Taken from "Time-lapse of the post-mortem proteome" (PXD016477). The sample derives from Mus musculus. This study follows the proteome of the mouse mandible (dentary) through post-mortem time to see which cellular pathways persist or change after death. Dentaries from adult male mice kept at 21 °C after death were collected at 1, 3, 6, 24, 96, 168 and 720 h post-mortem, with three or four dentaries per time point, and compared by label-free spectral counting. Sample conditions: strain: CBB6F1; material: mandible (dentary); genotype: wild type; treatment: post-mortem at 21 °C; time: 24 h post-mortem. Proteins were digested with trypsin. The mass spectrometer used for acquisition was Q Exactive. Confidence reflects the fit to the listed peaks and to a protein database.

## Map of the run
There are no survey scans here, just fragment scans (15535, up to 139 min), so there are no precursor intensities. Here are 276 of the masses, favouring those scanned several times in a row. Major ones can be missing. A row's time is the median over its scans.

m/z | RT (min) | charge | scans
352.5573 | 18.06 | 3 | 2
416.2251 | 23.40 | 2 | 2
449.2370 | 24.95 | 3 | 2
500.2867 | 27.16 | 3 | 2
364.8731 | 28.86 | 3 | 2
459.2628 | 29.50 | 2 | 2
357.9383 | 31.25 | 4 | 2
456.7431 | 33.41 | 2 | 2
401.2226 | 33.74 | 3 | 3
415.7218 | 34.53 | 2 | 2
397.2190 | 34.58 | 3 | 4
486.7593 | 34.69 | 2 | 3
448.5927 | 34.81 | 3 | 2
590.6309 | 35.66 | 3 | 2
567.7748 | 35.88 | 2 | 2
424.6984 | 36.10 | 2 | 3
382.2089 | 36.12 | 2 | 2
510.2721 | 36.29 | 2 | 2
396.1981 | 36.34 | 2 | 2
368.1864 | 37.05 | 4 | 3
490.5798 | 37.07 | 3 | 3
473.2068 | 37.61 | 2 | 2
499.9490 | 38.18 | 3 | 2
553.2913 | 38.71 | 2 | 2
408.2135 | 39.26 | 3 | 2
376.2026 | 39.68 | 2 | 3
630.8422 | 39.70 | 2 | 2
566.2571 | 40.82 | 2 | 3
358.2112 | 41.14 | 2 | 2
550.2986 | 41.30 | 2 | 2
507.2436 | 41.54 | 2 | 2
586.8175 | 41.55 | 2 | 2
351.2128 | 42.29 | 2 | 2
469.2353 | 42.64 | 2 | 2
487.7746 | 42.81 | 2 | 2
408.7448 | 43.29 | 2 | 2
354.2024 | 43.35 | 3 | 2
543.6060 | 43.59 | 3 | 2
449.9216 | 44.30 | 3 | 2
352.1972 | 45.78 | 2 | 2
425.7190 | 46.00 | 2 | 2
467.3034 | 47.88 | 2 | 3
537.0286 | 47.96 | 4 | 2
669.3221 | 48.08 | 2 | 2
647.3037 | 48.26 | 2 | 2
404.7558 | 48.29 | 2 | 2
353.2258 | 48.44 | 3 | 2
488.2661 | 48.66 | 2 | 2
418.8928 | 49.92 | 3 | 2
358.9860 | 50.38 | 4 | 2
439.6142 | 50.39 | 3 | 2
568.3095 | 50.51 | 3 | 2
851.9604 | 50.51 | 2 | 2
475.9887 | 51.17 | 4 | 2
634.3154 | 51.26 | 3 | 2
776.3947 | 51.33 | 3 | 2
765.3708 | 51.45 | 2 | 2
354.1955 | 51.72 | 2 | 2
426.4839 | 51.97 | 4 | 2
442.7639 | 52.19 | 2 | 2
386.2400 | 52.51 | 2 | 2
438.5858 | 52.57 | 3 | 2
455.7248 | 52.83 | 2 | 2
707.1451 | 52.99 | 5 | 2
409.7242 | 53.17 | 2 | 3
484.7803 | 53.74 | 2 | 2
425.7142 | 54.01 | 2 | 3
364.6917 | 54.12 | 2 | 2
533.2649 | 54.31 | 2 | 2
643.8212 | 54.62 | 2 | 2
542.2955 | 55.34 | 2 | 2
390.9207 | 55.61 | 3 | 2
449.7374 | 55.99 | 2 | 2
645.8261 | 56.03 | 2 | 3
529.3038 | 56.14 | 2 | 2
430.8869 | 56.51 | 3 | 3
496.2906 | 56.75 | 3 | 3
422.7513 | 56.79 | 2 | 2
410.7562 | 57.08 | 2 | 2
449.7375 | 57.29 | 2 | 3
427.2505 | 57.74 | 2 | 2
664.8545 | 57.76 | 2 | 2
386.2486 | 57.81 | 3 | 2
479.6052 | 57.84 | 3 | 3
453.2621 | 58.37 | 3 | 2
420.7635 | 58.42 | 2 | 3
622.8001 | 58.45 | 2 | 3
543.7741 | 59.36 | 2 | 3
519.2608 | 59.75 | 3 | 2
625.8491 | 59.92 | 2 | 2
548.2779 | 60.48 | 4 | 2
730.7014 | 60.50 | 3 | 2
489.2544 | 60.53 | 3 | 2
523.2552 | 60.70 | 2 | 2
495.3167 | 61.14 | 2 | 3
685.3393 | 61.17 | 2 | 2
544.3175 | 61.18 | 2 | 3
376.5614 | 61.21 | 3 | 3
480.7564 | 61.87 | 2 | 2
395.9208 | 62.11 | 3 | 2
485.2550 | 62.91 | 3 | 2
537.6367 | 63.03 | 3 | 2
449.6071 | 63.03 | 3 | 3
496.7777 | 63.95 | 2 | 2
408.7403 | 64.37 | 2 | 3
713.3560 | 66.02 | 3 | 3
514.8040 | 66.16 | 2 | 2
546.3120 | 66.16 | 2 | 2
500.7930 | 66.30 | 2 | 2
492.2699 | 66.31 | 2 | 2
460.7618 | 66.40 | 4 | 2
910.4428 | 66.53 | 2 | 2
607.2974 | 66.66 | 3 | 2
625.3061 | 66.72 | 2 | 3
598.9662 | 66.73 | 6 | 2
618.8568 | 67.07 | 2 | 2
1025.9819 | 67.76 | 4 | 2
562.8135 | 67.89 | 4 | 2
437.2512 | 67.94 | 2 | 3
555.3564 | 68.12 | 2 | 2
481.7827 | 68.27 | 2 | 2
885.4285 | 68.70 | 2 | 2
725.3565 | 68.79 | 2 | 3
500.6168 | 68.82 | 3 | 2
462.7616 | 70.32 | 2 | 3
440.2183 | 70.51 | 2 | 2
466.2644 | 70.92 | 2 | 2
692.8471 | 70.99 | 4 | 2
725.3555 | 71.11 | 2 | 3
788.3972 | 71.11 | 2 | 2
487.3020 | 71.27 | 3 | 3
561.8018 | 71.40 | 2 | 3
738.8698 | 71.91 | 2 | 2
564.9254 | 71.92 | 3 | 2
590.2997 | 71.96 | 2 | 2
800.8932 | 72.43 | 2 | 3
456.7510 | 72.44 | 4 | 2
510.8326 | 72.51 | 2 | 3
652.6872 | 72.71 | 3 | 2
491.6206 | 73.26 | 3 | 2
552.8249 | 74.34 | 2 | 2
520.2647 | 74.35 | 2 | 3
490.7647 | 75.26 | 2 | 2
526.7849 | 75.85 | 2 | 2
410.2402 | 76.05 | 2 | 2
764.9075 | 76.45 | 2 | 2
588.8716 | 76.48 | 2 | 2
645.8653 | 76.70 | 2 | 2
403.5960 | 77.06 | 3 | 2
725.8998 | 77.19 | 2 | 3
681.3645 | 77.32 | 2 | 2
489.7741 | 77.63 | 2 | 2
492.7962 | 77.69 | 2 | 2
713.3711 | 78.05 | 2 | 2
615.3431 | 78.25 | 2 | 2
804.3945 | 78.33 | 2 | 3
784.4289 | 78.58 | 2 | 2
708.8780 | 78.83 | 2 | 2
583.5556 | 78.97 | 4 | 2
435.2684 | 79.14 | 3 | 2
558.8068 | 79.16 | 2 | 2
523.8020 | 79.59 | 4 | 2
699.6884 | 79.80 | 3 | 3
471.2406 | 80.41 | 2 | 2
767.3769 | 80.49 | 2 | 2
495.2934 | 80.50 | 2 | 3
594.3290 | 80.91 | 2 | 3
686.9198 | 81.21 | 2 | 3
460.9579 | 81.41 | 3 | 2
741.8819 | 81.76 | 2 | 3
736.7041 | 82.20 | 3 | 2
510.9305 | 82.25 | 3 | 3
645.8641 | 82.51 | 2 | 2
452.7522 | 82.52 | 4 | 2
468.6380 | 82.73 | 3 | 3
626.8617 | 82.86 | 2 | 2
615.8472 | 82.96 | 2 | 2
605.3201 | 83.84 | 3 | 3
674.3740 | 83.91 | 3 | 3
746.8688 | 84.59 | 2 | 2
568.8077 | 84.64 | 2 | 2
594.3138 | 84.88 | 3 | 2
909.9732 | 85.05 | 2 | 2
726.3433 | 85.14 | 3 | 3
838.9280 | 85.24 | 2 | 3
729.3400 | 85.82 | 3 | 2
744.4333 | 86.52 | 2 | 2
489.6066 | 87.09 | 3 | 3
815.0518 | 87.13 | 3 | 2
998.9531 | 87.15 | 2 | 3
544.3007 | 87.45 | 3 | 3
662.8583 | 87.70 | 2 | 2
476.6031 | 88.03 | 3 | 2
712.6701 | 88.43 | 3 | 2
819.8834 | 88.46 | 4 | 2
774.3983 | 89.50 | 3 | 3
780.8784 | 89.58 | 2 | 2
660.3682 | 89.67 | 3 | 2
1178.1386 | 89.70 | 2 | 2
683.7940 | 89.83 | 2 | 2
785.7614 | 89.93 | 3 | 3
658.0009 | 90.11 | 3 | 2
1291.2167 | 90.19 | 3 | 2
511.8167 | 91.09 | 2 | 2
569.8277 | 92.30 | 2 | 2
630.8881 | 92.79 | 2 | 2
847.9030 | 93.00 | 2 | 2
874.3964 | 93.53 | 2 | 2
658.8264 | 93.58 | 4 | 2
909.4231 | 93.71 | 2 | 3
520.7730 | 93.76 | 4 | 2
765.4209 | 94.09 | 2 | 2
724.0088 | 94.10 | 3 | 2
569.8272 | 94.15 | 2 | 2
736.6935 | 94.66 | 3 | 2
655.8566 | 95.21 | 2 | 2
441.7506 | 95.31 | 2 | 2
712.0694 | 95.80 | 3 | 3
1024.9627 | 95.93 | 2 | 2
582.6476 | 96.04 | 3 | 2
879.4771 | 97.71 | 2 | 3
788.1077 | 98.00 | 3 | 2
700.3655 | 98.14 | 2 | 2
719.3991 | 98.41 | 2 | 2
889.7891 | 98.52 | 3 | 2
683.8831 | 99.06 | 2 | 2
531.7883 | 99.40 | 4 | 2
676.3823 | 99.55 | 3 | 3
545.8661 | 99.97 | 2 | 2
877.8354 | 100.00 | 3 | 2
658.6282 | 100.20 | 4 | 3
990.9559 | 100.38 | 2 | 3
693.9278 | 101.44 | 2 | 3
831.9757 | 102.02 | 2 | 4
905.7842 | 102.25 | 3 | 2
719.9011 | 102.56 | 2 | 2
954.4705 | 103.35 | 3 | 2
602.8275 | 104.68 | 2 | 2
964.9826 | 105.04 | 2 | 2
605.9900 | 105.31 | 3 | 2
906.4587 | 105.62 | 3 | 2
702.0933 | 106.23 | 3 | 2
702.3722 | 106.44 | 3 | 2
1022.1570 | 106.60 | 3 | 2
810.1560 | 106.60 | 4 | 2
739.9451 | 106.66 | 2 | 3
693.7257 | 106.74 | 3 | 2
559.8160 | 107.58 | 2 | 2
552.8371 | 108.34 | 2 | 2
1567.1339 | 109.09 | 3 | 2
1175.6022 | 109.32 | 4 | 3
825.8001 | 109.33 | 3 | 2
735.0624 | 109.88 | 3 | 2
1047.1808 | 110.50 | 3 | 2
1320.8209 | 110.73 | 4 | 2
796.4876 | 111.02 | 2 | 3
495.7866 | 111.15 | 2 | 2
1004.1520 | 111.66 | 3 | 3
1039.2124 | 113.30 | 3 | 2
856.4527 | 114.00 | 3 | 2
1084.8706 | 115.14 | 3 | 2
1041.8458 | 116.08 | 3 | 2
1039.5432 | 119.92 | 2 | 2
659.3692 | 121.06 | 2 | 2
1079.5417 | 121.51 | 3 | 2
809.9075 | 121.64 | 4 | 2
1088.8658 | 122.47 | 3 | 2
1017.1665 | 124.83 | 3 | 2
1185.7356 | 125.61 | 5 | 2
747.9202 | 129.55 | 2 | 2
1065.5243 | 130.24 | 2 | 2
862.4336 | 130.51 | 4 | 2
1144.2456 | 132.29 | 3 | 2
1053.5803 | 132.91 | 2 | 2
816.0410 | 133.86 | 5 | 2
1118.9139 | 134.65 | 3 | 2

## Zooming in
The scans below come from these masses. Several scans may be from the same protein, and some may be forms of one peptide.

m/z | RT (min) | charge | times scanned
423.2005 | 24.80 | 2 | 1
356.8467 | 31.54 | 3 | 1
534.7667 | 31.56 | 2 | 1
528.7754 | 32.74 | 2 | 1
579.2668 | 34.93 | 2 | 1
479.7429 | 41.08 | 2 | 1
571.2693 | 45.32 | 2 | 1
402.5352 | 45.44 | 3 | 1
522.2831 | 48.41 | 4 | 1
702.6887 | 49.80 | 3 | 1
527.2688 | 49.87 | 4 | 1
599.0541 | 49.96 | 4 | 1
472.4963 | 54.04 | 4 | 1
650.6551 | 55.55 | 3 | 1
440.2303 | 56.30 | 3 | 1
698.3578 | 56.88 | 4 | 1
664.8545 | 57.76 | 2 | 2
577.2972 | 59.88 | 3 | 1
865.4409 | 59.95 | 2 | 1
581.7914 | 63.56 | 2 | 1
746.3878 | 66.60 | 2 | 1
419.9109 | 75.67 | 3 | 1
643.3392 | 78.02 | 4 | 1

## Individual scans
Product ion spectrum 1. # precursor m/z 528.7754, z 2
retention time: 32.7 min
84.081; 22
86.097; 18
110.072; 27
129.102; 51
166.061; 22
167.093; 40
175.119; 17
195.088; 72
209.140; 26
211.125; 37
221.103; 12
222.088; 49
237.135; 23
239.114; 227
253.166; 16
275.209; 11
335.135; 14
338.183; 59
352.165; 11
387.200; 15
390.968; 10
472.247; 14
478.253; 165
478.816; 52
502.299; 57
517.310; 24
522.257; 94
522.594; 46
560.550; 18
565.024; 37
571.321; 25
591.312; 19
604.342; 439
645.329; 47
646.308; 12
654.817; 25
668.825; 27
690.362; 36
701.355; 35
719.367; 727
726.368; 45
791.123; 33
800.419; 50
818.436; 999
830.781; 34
Rank 1: THVDSLRTQ
Conf.: 99%
From: Apolipoprotein A-I (Apoa1, Q00623)
Fragment ions: 86.10: Imm-L/I, 110.07: Imm-H, 209.14: int. HV-CO, 221.10: b2-H2O+, 237.14: int. HV, 239.11: b2+, 338.18: b3+, 387.20: y3-NH3+, 478.25: y8++, 517.31: y4+, 604.34: y5+, 701.36: y6-H2O+, 719.37: y6+, 800.42: y7-H2O+, 818.44: y7+

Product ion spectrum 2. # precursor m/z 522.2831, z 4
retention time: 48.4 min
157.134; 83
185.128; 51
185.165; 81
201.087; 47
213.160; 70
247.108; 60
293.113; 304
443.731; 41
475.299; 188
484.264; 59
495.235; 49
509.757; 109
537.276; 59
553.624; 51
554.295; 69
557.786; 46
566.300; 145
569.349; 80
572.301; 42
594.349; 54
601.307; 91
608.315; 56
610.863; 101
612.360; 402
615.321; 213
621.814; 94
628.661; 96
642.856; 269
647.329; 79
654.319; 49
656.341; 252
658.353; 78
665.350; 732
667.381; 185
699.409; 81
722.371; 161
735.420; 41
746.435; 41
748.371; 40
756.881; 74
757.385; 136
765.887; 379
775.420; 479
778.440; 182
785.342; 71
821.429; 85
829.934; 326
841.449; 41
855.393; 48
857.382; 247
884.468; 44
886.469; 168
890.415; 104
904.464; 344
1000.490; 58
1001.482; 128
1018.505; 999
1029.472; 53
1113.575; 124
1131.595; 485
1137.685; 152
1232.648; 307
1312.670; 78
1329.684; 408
Rank 1: LAELKSNPTLNEYHTRAK with an M+1 precursor
Conf.: 99%
From: Apolipoprotein A-I (Apoa1, Q00623)
Fragment ions: 157.13: a2+, 185.13: b2+, 201.09: int. AE, 293.11: int. EY, 443.73: y7-H2O++, 475.30: y4+, 509.76: y8++, 553.62: y14+++, 557.79: y9-NH3++, 566.30: y9++, 594.35: y5-H2O+, 608.32: y10-NH3++, 612.36: y5+, 656.34: y11-H2O++, 665.35: y11++, 722.37: y12++, 756.88: y13-H2O++, 757.39: y13-H2O++ iso1, 765.89: y13++, 775.42: y6+, 821.43: y14-NH3++, 829.93: y14++, 886.47: y15++, 904.46: y7+, 1000.49: y8-H2O+, 1001.48: y8-NH3+, 1018.51: y8+, 1113.58: y9-H2O+, 1131.60: y9+, 1232.65: y10+, 1312.67: y11-NH3+, 1329.68: y11+

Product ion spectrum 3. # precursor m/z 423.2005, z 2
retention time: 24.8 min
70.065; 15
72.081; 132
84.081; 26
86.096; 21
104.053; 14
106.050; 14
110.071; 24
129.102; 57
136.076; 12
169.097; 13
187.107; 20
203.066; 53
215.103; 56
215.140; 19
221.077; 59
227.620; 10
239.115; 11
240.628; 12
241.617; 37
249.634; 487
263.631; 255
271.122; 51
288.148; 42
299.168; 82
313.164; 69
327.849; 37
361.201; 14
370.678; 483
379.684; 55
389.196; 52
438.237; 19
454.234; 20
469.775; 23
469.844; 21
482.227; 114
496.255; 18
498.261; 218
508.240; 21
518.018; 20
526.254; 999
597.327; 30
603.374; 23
Rank 1: MRTHVDS
Conf.: 95%
From: Apolipoprotein A-I (Apoa1, Q00623)
Fragment ions: 72.08: Imm-V, 104.05: Imm-M, 106.05: y1+, 110.07: Imm-H, 187.11: int. VD-CO, 203.07: y2-H2O+, 215.10: int. VD, 221.08: y2+, 239.12: int. TH, 263.63: b4++, 271.12: b2-NH3+, 288.15: b2+, 313.16: b5++, 361.20: a3+, 370.68: b6++, 389.20: b3+, 498.26: a4+, 508.24: b4-H2O+, 526.25: b4+

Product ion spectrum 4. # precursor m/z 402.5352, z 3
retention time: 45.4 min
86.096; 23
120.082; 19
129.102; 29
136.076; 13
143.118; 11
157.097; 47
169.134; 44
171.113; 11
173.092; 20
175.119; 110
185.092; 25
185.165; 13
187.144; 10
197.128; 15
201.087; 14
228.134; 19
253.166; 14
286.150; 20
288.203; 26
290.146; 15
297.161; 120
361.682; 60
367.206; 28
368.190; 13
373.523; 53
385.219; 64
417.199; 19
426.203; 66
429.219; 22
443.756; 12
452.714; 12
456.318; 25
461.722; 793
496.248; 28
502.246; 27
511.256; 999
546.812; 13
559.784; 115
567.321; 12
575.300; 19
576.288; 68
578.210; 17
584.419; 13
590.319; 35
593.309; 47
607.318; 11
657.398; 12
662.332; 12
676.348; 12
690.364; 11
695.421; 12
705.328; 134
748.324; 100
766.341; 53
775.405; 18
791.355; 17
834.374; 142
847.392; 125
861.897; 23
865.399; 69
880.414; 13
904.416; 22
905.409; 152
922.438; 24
Rank 1: SPVAEEFRDR
Conf.: 99%
From: Apolipoprotein A-I (Apoa1, Q00623)
Fragment ions: 120.08: Imm-F, 143.12: int. VA-CO, 157.10: a2+, 169.13: int. PV-CO, 171.11: int. VA, 173.09: int. AE-CO, 175.12: y1+, 185.09: b2+, 197.13: int. PV, 201.09: int. AE, 290.15: y2+, 297.16: y4++, 361.68: y5++, 373.52: y9+++, 417.20: y6-H2O++, 426.20: y6++, 429.22: y3-NH3+, 452.71: y7-H2O++, 461.72: y7++, 502.25: y8-H2O++, 511.26: y8++, 559.78: y9++, 575.30: y4-H2O+, 576.29: y4-NH3+, 705.33: y5-NH3+, 834.37: y6-NH3+, 905.41: y7-NH3+, 922.44: y7+

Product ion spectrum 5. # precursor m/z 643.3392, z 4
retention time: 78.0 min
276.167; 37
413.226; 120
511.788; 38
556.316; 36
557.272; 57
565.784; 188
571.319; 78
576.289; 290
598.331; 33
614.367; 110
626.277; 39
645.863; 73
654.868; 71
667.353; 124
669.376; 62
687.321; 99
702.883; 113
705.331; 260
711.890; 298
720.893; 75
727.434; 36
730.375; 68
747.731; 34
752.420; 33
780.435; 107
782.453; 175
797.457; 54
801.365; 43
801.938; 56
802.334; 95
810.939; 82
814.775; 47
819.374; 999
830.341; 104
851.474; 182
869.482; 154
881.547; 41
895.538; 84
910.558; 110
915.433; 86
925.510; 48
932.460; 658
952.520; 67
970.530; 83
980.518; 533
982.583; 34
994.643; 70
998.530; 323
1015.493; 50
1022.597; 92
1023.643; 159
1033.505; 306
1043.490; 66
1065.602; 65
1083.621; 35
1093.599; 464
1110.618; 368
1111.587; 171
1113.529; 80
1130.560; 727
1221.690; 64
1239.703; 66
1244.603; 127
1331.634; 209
Rank 1: ESLAQRLAELKSNPTLNEYHTR
Conf.: 99%
From: Apolipoprotein A-I (Apoa1, Q00623)
Fragment ions: 276.17: y2+, 413.23: y3+, 557.27: y9-NH3++, 565.78: y9++, 576.29: y4+, 654.87: b12-H2O++, 667.35: b6-H2O+, 687.32: y5-H2O+, 705.33: y5+, 711.89: b13-H2O++, 720.89: b13++, 730.38: y12++, 747.73: y19+++, 780.44: b7-H2O+, 801.37: y6-H2O+, 810.94: b15-H2O++, 819.37: y6+, 851.47: b8-H2O+, 869.48: b8+, 915.43: y7-NH3+, 932.46: y7+, 970.53: a9+, 980.52: b9-H2O+, 998.53: b9+, 1015.49: y8-H2O+, 1033.51: y8+, 1093.60: b10-H2O+, 1113.53: y9-NH3+, 1130.56: y9+, 1221.69: b11-H2O+, 1239.70: b11+, 1244.60: y10+, 1331.63: y11+

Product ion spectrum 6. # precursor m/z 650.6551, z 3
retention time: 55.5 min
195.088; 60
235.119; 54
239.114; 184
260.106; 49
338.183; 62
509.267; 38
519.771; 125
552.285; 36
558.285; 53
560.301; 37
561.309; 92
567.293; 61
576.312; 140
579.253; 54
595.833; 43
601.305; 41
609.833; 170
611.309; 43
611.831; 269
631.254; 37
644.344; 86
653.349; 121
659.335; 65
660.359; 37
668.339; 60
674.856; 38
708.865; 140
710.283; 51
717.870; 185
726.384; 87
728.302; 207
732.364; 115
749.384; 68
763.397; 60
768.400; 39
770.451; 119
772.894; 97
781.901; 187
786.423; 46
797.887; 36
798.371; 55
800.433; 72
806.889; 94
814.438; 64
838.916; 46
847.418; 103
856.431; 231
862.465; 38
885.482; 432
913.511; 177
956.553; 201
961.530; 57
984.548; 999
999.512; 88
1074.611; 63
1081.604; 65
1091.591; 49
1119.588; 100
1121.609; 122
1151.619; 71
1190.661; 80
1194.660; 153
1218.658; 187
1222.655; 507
Rank 1: THVDSLRTQLAPHSEQM
Conf.: 90%
From: Apolipoprotein A-I (Apoa1, Q00623)
Fragment ions: 239.11: b2+, 260.11: y2-H2O+, 338.18: b3+, 519.77: b9++, 576.31: b10++, 579.25: int. PHSEQ, 611.83: b11++, 631.25: y5+, 660.36: b12++, 728.30: y6+, 749.38: y13++, 763.40: b14-H2O++, 797.89: y14-H2O++, 798.37: y14-NH3++, 806.89: y14++, 847.42: y15-H2O++, 856.43: y15++, 1151.62: b10+, 1194.66: a11+, 1222.66: b11+

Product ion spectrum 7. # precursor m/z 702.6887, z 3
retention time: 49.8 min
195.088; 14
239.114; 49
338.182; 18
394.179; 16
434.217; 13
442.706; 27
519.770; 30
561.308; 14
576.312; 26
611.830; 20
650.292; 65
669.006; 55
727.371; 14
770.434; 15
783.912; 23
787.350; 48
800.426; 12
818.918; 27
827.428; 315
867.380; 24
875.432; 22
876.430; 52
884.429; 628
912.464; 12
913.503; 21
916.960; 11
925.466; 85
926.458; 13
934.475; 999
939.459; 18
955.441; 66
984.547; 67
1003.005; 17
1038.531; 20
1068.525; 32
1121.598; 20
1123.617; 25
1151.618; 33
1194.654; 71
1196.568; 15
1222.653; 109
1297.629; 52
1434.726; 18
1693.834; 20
Against scan 6, this peptide measures about 156.10 Da heavier. The peaks in common include that scan's b2+, b3+, b9++, b10+, b10++, b11+ and b11++. Shifted by that mass, divided by the ion's charge: that scan's y5+ to 787.35 (y6+ here), y13++ to 827.43 (y14++ here), y15++ to 934.48 (y16++ here).
Rank 1: THVDSLRTQLAPHSEQMR
Conf.: 99%
From: Apolipoprotein A-I (Apoa1, Q00623)
Fragment ions: 239.11: b2+, 338.18: b3+, 394.18: y6++, 434.22: y3+, 442.71: y7++, 519.77: b9++, 576.31: b10++, 611.83: b11++, 650.29: y5+, 669.01: y17+++, 727.37: y12++, 783.91: y13++, 787.35: y6+, 818.92: y14-NH3++, 827.43: y14++, 867.38: y7-NH3+, 876.43: y15-NH3++, 925.47: y16-H2O++, 934.48: y16++, 955.44: y8+, 1003.01: y17++, 1038.53: b9+, 1068.53: y9+, 1123.62: a10+, 1151.62: b10+, 1194.65: a11+, 1222.65: b11+, 1297.63: y11+

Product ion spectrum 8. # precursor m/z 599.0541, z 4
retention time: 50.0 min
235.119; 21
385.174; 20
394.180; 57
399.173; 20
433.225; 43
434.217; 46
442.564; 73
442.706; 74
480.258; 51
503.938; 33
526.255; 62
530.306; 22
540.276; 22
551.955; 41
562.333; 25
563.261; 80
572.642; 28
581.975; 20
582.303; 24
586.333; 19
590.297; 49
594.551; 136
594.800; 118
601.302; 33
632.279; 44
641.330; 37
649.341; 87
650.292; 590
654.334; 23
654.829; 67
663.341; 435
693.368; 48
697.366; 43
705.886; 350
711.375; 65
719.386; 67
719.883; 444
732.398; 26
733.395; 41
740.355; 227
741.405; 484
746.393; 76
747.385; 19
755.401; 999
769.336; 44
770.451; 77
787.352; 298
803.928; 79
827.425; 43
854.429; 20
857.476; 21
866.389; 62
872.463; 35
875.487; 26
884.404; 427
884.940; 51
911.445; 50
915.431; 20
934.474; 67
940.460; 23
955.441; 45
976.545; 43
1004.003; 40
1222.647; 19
Against scan 7, the neutral mass is about 287.14 Da heavier. Shared peaks include that scan's y3+, y5+, y6+, y6++, y7++, y8+, y14++ and y16++. Moved by the same mass, divided by the ion's charge: scan 7's b2+ to 526.26 (b4+ here), b9++ to 663.34 (b11++ here), b10++ to 719.88 (b12++ here), b11++ to 755.40 (b13++ here).
Rank 1: MRTHVDSLRTQLAPHSEQMR
Conf.: 99%
From: Apolipoprotein A-I (Apoa1, Q00623)
Fragment ions: 235.12: int. PH, 385.17: y6-H2O++, 394.18: y6++, 434.22: y3+, 442.56: b11+++, 442.71: y7++, 480.26: b12+++, 503.94: b13+++, 526.26: b4+, 540.28: b9-NH3++, 551.96: y14+++, 563.26: y4+, 581.98: b15+++, 590.30: y15+++, 594.55: precursor-H2O++++, 594.80: precursor-NH3++++, 632.28: y5-H2O+, 650.29: y5+, 654.33: b11-H2O++, 654.83: b11-NH3++, 663.34: b11++, 711.38: b12-NH3++, 719.88: b12++, 740.36: b6+, 746.39: b13-H2O++, 755.40: b13++, 769.34: y6-H2O+, 787.35: y6+, 803.93: b14++, 827.43: y14++, 866.39: y7-H2O+, 872.46: b15++, 884.40: y7+, 884.94: y15++, 934.47: y16++, 940.46: b8+, 955.44: y8+

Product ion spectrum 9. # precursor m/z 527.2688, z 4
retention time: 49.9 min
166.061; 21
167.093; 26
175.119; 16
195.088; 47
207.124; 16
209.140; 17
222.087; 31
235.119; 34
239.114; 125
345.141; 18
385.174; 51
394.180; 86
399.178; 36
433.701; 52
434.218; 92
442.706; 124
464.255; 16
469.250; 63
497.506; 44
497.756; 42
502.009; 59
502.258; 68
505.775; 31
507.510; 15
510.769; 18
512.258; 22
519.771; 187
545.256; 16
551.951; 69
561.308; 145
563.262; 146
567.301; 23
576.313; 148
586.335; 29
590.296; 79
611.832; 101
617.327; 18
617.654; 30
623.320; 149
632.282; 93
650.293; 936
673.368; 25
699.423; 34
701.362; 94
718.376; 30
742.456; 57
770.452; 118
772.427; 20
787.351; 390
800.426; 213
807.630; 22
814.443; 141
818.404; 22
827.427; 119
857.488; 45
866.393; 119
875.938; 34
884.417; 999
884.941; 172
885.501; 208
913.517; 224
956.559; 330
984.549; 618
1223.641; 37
The same neutral mass as scan 7, at another charge and at about the same time. Recurring here: that scan's b10++, b11++, y3+, y5+, y6+, y6++, y7++ and y14++.
Rank 1: THVDSLRTQLAPHSEQMR
Conf.: 99%
From: Apolipoprotein A-I (Apoa1, Q00623)
Fragment ions: 175.12: y1+, 207.12: int. PH-CO, 235.12: int. PH, 239.11: b2+, 345.14: int. SEQ, 385.17: y6-H2O++, 394.18: y6++, 433.70: y7-H2O++, 434.22: y3+, 442.71: y7++, 502.01: y17++++, 502.26: y17++++ iso1, 510.77: b9-H2O++, 519.77: b9++, 551.95: y14+++, 563.26: y4+, 567.30: b10-H2O++, 576.31: b10++, 590.30: y15+++, 611.83: b11++, 623.32: y16+++, 632.28: y5-H2O+, 650.29: y5+, 787.35: y6+, 827.43: y14++, 866.39: y7-H2O+, 875.94: y15-H2O++, 884.94: y15++

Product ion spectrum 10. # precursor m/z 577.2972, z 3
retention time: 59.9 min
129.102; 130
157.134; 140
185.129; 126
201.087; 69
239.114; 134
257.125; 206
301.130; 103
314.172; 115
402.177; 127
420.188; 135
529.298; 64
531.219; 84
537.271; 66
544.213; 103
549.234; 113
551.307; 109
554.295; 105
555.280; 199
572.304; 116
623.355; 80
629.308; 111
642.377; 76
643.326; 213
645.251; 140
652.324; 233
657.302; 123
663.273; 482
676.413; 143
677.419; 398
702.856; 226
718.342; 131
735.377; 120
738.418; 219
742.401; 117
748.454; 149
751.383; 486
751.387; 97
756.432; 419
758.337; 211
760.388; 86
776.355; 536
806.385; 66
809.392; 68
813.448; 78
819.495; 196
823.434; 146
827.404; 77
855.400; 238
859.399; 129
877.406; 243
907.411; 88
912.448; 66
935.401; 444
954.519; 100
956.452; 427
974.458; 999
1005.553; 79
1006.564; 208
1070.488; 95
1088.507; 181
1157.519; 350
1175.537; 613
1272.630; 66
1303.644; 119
Rank 1: LAELKSNPTLNEYHT
Conf.: 99%
From: Apolipoprotein A-I (Apoa1, Q00623)
Fragment ions: 157.13: a2+, 185.13: b2+, 201.09: int. AE, 239.11: y2-H2O+, 257.13: y2+, 301.13: int. YH, 314.17: b3+, 402.18: y3-H2O+, 420.19: y3+, 531.22: y4-H2O+, 544.21: int. NEYH, 549.23: y4+, 555.28: int. PTLNE, 642.38: b6+, 645.25: y5-H2O+, 652.32: y11++, 663.27: y5+, 718.34: int. PTLNEY, 738.42: b7-H2O+, 756.43: b7+, 758.34: y6-H2O+, 776.36: y6+, 859.40: y7-H2O+, 877.41: y7+, 954.52: b9+, 956.45: y8-H2O+, 974.46: y8+, 1070.49: y9-H2O+, 1088.51: y9+, 1157.52: y10-H2O+, 1175.54: y10+, 1303.64: y11+

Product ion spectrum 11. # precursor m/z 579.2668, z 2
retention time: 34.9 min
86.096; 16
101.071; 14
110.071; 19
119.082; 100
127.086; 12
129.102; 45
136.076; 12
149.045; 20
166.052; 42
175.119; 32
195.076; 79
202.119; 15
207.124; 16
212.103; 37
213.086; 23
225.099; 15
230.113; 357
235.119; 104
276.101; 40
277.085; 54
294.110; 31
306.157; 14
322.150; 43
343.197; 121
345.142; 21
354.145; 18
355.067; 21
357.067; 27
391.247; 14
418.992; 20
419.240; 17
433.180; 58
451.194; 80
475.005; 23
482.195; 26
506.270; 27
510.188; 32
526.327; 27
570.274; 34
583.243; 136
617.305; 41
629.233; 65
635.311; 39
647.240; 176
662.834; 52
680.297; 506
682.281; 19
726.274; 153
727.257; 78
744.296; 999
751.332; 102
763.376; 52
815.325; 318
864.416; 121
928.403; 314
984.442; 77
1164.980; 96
Rank 1: TQLAPHSEQM[+15.9949]
Conf.: 99%
From: Apolipoprotein A-I (Apoa1, Q00623)
Fragment ions: 86.10: Imm-L/I, 101.07: Imm-Q, 110.07: Imm-H, 166.05: y1+, 202.12: a2+, 207.12: int. PH-CO, 212.10: b2-H2O+, 213.09: b2-NH3+, 225.10: int. HS, 230.11: b2+, 235.12: int. PH, 276.10: y2-H2O+, 277.09: y2-NH3+, 294.11: y2+, 306.16: int. APH, 322.15: int. PHS, 343.20: b3+, 419.24: int. LAPH, 451.19: int. PHSE, 482.20: int. HSEQ, 510.19: y4+, 583.24: y5-CH4SO+, 629.23: y5-H2O+, 647.24: y5+, 680.30: y6-CH4SO+, 726.27: y6-H2O+, 727.26: y6-NH3+, 744.30: y6+, 751.33: y7-CH4SO+, 815.33: y7+, 864.42: b8+, 928.40: y8+

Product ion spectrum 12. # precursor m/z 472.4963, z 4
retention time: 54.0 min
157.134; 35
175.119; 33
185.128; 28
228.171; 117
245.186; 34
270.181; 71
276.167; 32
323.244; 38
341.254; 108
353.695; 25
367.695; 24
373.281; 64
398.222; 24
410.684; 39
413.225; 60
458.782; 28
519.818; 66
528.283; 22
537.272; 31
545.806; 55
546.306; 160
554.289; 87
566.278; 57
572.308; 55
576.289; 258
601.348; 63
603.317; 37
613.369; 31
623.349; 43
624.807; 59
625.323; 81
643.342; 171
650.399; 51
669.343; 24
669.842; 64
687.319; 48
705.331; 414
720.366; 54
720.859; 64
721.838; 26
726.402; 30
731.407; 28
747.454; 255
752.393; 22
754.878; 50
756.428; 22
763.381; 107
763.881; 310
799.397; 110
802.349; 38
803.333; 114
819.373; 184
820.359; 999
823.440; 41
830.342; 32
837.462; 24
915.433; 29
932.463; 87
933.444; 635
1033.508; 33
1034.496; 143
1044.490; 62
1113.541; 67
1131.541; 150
Relative to scan 10, the neutral mass is about 157.09 Da heavier. Recurring here: scan 10's b2+ and b7+. Moved by the same mass: that scan's y5+ to 820.36 (y6+ here), y6+ to 933.44 (y7+ here), y7+ to 1034.50 (y8+ here), y8+ to 1131.54 (y9+ here).
Rank 1: LAELKSNPTLN[+0.9840]EYHTR
Conf.: 99%
From: Apolipoprotein A-I (Apoa1, Q00623)
Fragment ions: 157.13: a2+, 175.12: y1+, 185.13: b2+, 276.17: y2+, 410.68: y6++, 413.23: y3+, 566.28: y9++, 576.29: y4+, 687.32: y5-H2O+, 705.33: y5+, 756.43: b7+, 802.35: y6-H2O+, 803.33: y6-NH3+, 820.36: y6+, 915.43: y7-H2O+, 933.44: y7+, 1034.50: y8+, 1113.54: y9-H2O+, 1131.54: y9+

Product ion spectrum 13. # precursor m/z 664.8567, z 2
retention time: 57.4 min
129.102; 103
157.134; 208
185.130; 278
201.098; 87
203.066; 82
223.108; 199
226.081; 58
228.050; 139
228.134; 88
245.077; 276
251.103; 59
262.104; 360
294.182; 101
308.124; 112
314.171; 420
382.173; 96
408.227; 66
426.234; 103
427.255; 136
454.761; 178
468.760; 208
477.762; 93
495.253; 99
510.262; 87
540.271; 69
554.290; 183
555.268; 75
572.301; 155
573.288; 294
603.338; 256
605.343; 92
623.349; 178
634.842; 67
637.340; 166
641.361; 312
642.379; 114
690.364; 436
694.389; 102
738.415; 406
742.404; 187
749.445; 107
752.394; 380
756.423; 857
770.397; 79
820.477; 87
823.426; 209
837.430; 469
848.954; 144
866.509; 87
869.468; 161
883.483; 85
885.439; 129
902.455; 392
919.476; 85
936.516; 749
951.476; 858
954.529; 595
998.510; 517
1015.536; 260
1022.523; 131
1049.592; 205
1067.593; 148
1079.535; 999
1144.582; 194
Compared with scan 10, the neutral mass is about 401.17 Da lighter. Shared peaks include scan 10's b2+, b3+, b6+, b7+ and b9+. Moved by the same mass: scan 10's y5+ to 262.10 (y2+ here), y8+ to 573.29 (y5+ here), y11+ to 902.46 (y8+ here).
Rank 1: LAELKSNPTLNE
Conf.: 99%
From: Apolipoprotein A-I (Apoa1, Q00623)
Fragment ions: 157.13: a2+, 185.13: b2+, 228.13: int. LN, 245.08: y2-NH3+, 262.10: y2+, 314.17: b3+, 426.23: int. NPTL, 427.26: b4+, 468.76: b9-H2O++, 477.76: b9++, 555.27: y5-H2O+, 573.29: y5+, 642.38: b6+, 738.42: b7-H2O+, 756.42: b7+, 885.44: y8-NH3+, 902.46: y8+, 936.52: b9-H2O+, 954.53: b9+, 998.51: y9-NH3+, 1015.54: y9+, 1049.59: b10-H2O+, 1067.59: b10+, 1144.58: y10+

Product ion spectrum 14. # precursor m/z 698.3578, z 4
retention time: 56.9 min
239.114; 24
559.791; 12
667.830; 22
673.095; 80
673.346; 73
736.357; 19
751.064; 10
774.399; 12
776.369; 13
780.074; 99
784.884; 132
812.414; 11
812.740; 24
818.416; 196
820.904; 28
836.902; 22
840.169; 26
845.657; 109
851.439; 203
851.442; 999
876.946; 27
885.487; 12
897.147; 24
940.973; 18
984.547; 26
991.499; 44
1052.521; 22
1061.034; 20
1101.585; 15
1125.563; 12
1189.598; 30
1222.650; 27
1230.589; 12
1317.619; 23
Compared with scan 9, this peptide measures about 684.36 Da heavier. The peaks in common include that scan's b2+. Moved by the same mass, divided by the ion's charge: that scan's y6++ to 736.36 (y12++ here), y7++ to 784.88 (y13++ here), y14+++ to 780.07 (y20+++ here), y15+++ to 818.42 (y21+++ here), y16+++ to 851.44 (y22+++ here).
Rank 1: THVDSLRTQLAPHSEQMRESLAQR
Conf.: 90%
From: Apolipoprotein A-I (Apoa1, Q00623)
Fragment ions: 239.11: b2+, 559.79: y9++, 667.83: y11++, 673.10: y23++++, 673.35: y23++++ iso1, 736.36: y12++, 751.06: y19+++, 776.37: y13-NH3++, 780.07: y20+++, 784.88: y13++, 818.42: y21+++, 851.44: y22+++, 876.95: y15++, 940.97: y16++, 991.50: y17++, 1061.03: y18-NH3++, 1222.65: b11+, 1230.59: y10-NH3+, 1317.62: y11-NH3+

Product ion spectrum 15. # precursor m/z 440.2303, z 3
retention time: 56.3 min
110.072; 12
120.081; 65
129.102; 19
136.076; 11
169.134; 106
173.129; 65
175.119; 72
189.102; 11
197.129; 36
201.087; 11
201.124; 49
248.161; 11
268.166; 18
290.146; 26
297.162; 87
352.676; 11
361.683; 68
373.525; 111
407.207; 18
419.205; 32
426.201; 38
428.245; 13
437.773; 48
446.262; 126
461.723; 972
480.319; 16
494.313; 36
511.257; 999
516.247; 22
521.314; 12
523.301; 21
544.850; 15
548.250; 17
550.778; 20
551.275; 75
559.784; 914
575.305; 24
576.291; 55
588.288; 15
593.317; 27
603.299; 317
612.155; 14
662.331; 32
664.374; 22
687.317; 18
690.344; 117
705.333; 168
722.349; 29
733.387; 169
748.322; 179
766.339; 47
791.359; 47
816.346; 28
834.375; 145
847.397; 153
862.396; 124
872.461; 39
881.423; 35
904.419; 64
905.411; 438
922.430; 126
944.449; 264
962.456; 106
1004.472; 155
Compared with scan 4, the neutral mass is about 113.09 Da heavier. The peaks in common include that scan's y2+, y4++, y5++, y6++, y7++, y8++, y9++ and y9+++.
Rank 1: LSPVAEEFRDR
Conf.: 99%
From: Apolipoprotein A-I (Apoa1, Q00623)
Fragment ions: 120.08: Imm-F, 169.13: int. PV-CO, 173.13: a2+, 175.12: y1+, 197.13: int. PV, 201.09: int. AE, 201.12: b2+, 268.17: int. PVA, 290.15: y2+, 297.16: y4++, 352.68: y5-H2O++, 361.68: y5++, 373.53: y9+++, 419.21: int. FRD, 426.20: y6++, 461.72: y7++, 511.26: y8++, 548.25: int. EFRD, 550.78: y9-H2O++, 551.28: y9-NH3++, 559.78: y9++, 575.31: y4-H2O+, 576.29: y4-NH3+, 593.32: y4+, 603.30: y10++, 705.33: y5-NH3+, 834.38: y6-NH3+, 904.42: y7-H2O+, 905.41: y7-NH3+, 1004.47: y8-NH3+

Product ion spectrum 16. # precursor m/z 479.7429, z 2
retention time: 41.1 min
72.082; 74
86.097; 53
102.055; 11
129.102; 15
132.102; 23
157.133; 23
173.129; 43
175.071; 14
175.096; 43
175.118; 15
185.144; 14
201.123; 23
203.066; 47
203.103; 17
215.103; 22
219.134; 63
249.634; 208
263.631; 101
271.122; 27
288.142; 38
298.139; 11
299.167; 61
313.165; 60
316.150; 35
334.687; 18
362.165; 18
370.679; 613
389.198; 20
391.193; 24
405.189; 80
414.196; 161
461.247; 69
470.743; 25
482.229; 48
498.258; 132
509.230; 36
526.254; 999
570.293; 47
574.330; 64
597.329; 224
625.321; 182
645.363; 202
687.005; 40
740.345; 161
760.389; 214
Compared with scan 3, this peptide measures about 113.08 Da heavier. Recurring here: scan 3's b3+, b4+, b4++, b5++ and b6++. Moved by the same mass: scan 3's y1+ to 219.13 (y2+ here).
Rank 1: MRTHVDSL
Conf.: 98%
From: Apolipoprotein A-I (Apoa1, Q00623)
Fragment ions: 72.08: Imm-V, 86.10: Imm-L/I, 132.10: y1+, 175.07: int. DS-CO, 201.12: y2-H2O+, 203.07: int. DS, 215.10: int. VD, 219.13: y2+, 263.63: b4++, 271.12: b2-NH3+, 313.17: b5++, 316.15: y3-H2O+, 362.17: b6-NH3++, 370.68: b6++, 389.20: b3+, 405.19: b7-H2O++, 414.20: b7++, 498.26: a4+, 509.23: b4-NH3+, 526.25: b4+, 570.29: y5+, 597.33: a5+, 625.32: b5+, 740.35: b6+

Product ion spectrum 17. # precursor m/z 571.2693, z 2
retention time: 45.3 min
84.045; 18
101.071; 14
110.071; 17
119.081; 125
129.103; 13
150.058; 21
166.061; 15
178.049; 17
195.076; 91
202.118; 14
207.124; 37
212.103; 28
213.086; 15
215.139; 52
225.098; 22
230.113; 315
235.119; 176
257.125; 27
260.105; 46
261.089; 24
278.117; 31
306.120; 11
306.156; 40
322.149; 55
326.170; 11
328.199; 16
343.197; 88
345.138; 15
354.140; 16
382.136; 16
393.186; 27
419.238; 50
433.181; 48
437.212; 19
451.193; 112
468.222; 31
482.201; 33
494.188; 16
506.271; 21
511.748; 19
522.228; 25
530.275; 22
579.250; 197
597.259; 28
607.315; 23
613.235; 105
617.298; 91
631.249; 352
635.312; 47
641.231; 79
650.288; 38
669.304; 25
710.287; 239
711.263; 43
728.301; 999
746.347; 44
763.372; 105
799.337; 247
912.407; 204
Against scan 11, this peptide measures about 15.99 Da lighter. Recurring here: scan 11's b2+ and b3+. Shifted by that mass: scan 11's y1+ to 150.06, y2+ to 278.12, y4+ to 494.19, y5+ to 631.25, y6+ to 728.30.
Rank 1: TQLAPHSEQM
Conf.: 99%
From: Apolipoprotein A-I (Apoa1, Q00623)
Fragment ions: 84.05: Imm-E-H2O, 101.07: Imm-Q, 110.07: Imm-H, 150.06: y1+, 202.12: a2+, 207.12: int. PH-CO, 212.10: b2-H2O+, 213.09: b2-NH3+, 225.10: int. HS, 230.11: b2+, 235.12: int. PH, 260.11: y2-H2O+, 261.09: y2-NH3+, 278.12: y2+, 306.16: int. APH, 322.15: int. PHS, 326.17: b3-NH3+, 343.20: b3+, 345.14: int. SEQ, 354.14: int. HSE, 393.19: int. APHS, 419.24: int. LAPH, 451.19: int. PHSE, 482.20: int. HSEQ, 494.19: y4+, 579.25: int. PHSEQ, 613.24: y5-H2O+, 631.25: y5+, 710.29: y6-H2O+, 728.30: y6+, 799.34: y7+

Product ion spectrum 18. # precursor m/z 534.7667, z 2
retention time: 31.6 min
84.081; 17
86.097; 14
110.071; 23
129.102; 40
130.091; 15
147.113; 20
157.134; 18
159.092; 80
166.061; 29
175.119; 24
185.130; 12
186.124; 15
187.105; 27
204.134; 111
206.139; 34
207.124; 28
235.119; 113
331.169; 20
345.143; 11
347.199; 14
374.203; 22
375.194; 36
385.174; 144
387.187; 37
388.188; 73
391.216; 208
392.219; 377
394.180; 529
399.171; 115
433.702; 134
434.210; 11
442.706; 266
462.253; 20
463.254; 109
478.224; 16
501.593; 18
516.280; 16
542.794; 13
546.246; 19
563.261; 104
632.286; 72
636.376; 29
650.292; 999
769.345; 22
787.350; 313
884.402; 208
Compared with scan 7, the neutral mass is about 1037.53 Da lighter. Shared peaks include that scan's y5+, y6+, y6++ and y7++. Moved by the same mass: that scan's b11+ to 185.13 (b2+ here).
Rank 1: LAPHSEQMR
Conf.: 99%
From: Apolipoprotein A-I (Apoa1, Q00623)
Fragment ions: 86.10: Imm-L/I, 110.07: Imm-H, 157.13: a2+, 175.12: y1+, 185.13: b2+, 207.12: int. PH-CO, 235.12: int. PH, 345.14: int. SEQ, 385.17: y6-H2O++, 394.18: y6++, 433.70: y7-H2O++, 442.71: y7++, 478.22: y8++, 563.26: y4+, 632.29: y5-H2O+, 650.29: y5+, 769.35: y6-H2O+, 787.35: y6+, 884.40: y7+

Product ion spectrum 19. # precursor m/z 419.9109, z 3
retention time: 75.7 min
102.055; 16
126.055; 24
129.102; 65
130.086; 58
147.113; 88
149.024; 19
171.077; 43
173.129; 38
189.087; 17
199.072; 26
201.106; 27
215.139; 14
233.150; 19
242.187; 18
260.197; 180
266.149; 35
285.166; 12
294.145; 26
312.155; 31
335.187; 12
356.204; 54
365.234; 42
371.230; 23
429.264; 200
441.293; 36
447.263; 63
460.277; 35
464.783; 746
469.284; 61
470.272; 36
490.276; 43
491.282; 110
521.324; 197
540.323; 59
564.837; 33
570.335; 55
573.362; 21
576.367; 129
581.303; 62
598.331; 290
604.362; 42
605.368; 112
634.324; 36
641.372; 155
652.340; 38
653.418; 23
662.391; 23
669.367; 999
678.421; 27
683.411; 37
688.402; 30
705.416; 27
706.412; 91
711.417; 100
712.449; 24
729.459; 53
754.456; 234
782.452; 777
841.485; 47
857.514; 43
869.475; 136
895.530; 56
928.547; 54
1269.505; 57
Rank 1: ESLAQRLAELK
Conf.: 99%
From: Apolipoprotein A-I (Apoa1, Q00623)
Fragment ions: 102.06: a1+, 129.10: y1-H2O+, 130.09: y1-NH3+, 147.11: y1+, 189.09: a2+, 199.07: b2-H2O+, 242.19: y2-H2O+, 260.20: y2+, 312.16: b3-H2O+, 356.20: int. AQR, 365.23: y6++, 371.23: y3-H2O+, 429.26: y7++, 460.28: y4+, 464.78: y8++, 470.27: int. RLAE, 521.32: y9++, 564.84: y10++, 573.36: y5+, 729.46: y6+, 841.49: a8+, 857.51: y7+, 869.48: b8+, 928.55: y8+

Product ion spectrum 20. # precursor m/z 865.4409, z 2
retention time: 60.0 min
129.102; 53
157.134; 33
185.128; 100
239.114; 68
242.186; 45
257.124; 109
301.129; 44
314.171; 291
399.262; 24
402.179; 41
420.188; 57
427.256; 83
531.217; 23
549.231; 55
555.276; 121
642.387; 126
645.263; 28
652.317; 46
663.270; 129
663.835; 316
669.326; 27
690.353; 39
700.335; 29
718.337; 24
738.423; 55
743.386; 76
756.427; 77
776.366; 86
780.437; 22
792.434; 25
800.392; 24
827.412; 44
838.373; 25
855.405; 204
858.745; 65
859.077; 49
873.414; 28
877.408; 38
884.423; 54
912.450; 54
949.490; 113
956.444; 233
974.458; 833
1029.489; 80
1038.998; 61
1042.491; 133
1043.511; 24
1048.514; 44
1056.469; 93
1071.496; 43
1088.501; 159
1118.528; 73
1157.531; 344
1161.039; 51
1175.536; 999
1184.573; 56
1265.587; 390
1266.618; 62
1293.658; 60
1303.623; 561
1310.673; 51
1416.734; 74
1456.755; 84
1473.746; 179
Same neutral mass as scan 10, in a different charge state and at about the same time. Shared peaks include scan 10's y5+, y6+, y7+, y8+, y9+, y10+, y11+ and y11++.
Rank 1: LAELKSNPTLNEYHT
Conf.: 99%
From: Apolipoprotein A-I (Apoa1, Q00623)
Fragment ions: 157.13: a2+, 185.13: b2+, 239.11: y2-H2O+, 242.19: int. LK, 257.12: y2+, 301.13: int. YH, 314.17: b3+, 399.26: a4+, 402.18: y3-H2O+, 420.19: y3+, 427.26: b4+, 531.22: y4-H2O+, 549.23: y4+, 555.28: int. PTLNE, 642.39: b6+, 645.26: y5-H2O+, 652.32: y11++, 663.27: y5+, 718.34: int. PTLNEY, 738.42: b7-H2O+, 756.43: b7+, 776.37: y6+, 800.39: y14-NH3++, 877.41: y7+, 956.44: y8-H2O+, 974.46: y8+, 1088.50: y9+, 1157.53: y10-H2O+, 1175.54: y10+, 1293.66: b12-NH3+, 1303.62: y11+, 1473.75: b13+

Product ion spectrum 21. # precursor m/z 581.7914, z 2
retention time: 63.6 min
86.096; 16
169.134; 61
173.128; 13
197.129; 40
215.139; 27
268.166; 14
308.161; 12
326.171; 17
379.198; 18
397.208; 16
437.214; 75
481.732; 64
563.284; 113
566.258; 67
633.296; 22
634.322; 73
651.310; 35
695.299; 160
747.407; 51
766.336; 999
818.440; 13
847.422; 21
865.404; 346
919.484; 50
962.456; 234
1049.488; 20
Rank 1: LSPVAEEFRD
Conf.: 99%
From: Apolipoprotein A-I (Apoa1, Q00623)
Fragment ions: 86.10: Imm-L/I, 169.13: int. PV-CO, 173.13: a2+, 197.13: int. PV, 268.17: int. PVA, 397.21: int. PVAE, 437.21: y3+, 481.73: y8++, 566.26: y4+, 695.30: y5+, 766.34: y6+, 865.40: y7+, 962.46: y8+, 1049.49: y9+

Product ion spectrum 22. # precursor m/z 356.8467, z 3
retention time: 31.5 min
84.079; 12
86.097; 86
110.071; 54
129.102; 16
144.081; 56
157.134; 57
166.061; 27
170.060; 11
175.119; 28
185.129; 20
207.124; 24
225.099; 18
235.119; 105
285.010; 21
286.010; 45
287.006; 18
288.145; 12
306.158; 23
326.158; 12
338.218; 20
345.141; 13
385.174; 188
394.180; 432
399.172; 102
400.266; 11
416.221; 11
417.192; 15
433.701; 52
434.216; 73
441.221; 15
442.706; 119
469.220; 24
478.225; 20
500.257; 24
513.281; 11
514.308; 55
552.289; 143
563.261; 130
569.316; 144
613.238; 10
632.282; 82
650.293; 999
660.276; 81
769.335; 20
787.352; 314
Same neutral mass as scan 18, at another charge and at about the same time. Recurring here: that scan's b2+, y1+, y4+, y5+, y6+, y6++, y7++ and y8++.
Rank 1: LAPHSEQMR
Conf.: 99%
From: Apolipoprotein A-I (Apoa1, Q00623)
Fragment ions: 86.10: Imm-L/I, 110.07: Imm-H, 157.13: a2+, 175.12: y1+, 185.13: b2+, 207.12: int. PH-CO, 225.10: int. HS, 235.12: int. PH, 306.16: y2+, 345.14: int. SEQ, 385.17: y6-H2O++, 394.18: y6++, 417.19: y3-NH3+, 433.70: y7-H2O++, 434.22: y3+, 442.71: y7++, 469.22: y8-H2O++, 478.23: y8++, 563.26: y4+, 632.28: y5-H2O+, 650.29: y5+, 769.34: y6-H2O+, 787.35: y6+

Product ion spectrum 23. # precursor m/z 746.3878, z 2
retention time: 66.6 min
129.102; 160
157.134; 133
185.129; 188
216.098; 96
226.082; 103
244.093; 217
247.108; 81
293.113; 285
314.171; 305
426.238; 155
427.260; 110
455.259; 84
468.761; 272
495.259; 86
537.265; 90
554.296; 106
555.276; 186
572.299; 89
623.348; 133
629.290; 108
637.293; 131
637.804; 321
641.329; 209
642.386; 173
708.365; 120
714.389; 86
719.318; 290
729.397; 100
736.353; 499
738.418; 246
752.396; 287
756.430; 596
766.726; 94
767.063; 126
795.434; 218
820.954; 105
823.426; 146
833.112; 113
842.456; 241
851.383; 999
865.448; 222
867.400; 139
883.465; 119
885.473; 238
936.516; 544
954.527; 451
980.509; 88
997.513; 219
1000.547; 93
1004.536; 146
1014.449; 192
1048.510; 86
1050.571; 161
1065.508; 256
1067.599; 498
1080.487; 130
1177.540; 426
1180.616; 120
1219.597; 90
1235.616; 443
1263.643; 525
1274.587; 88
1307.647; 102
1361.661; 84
Compared with scan 13, this peptide measures about 163.06 Da heavier. Shared peaks include scan 13's b2+, b3+, b4+, b6+, b7+, b9+ and b10+. Shifted by that mass: that scan's y5+ to 736.35 (y6+ here), y8+ to 1065.51 (y9+ here), y10+ to 1307.65 (y11+ here).
Rank 1: LAELKSNPTLNEY
Conf.: 99%
From: Apolipoprotein A-I (Apoa1, Q00623)
Fragment ions: 157.13: a2+, 185.13: b2+, 293.11: y2-H2O+, 314.17: b3+, 426.24: int. NPTL, 427.26: b4+, 468.76: b9-H2O++, 555.28: int. PTLNE, 642.39: b6+, 719.32: y6-NH3+, 736.35: y6+, 738.42: b7-H2O+, 756.43: b7+, 936.52: b9-H2O+, 954.53: b9+, 1048.51: y9-NH3+, 1050.57: b10-NH3+, 1065.51: y9+, 1067.60: b10+, 1307.65: y11+, 1361.66: y12-NH3+

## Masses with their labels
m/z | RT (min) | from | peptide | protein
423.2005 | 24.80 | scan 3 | MRTHVDS | Apoa1
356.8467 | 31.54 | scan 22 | LAPHSEQMR | Apoa1
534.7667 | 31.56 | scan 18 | LAPHSEQMR | Apoa1
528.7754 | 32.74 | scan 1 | THVDSLRTQ | Apoa1
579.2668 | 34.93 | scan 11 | TQLAPHSEQM[+15.9949] | Apoa1
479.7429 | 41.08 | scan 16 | MRTHVDSL | Apoa1
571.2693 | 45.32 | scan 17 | TQLAPHSEQM | Apoa1
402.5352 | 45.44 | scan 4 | SPVAEEFRDR | Apoa1
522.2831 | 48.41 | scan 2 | LAELKSNPTLNEYHTRAK with an M+1 precursor | Apoa1
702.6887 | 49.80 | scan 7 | THVDSLRTQLAPHSEQMR | Apoa1
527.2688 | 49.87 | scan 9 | THVDSLRTQLAPHSEQMR | Apoa1
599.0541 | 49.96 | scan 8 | MRTHVDSLRTQLAPHSEQMR | Apoa1
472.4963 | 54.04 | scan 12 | LAELKSNPTLN[+0.9840]EYHTR | Apoa1
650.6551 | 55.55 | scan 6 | THVDSLRTQLAPHSEQM | Apoa1
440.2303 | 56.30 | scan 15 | LSPVAEEFRDR | Apoa1
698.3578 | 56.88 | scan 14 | THVDSLRTQLAPHSEQMRESLAQR | Apoa1
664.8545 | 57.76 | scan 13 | LAELKSNPTLNE | Apoa1
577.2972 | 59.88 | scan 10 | LAELKSNPTLNEYHT | Apoa1
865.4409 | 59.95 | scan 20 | LAELKSNPTLNEYHT | Apoa1
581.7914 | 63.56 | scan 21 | LSPVAEEFRD | Apoa1
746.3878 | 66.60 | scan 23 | LAELKSNPTLNEY | Apoa1
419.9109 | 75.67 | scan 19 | ESLAQRLAELK | Apoa1
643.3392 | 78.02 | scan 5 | ESLAQRLAELKSNPTLNEYHTR | Apoa1

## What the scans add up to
- Scans 1, 2, 3, 4, 5, 6, 7, 8, 9, 10, 11, 12, 13, 14, 15, 16, 17, 18, 19, 20, 21, 22 and 23: 19 peptides of Apolipoprotein A-I (Apoa1, Q00623). These scans cover residues 164-218 of its 264 residues.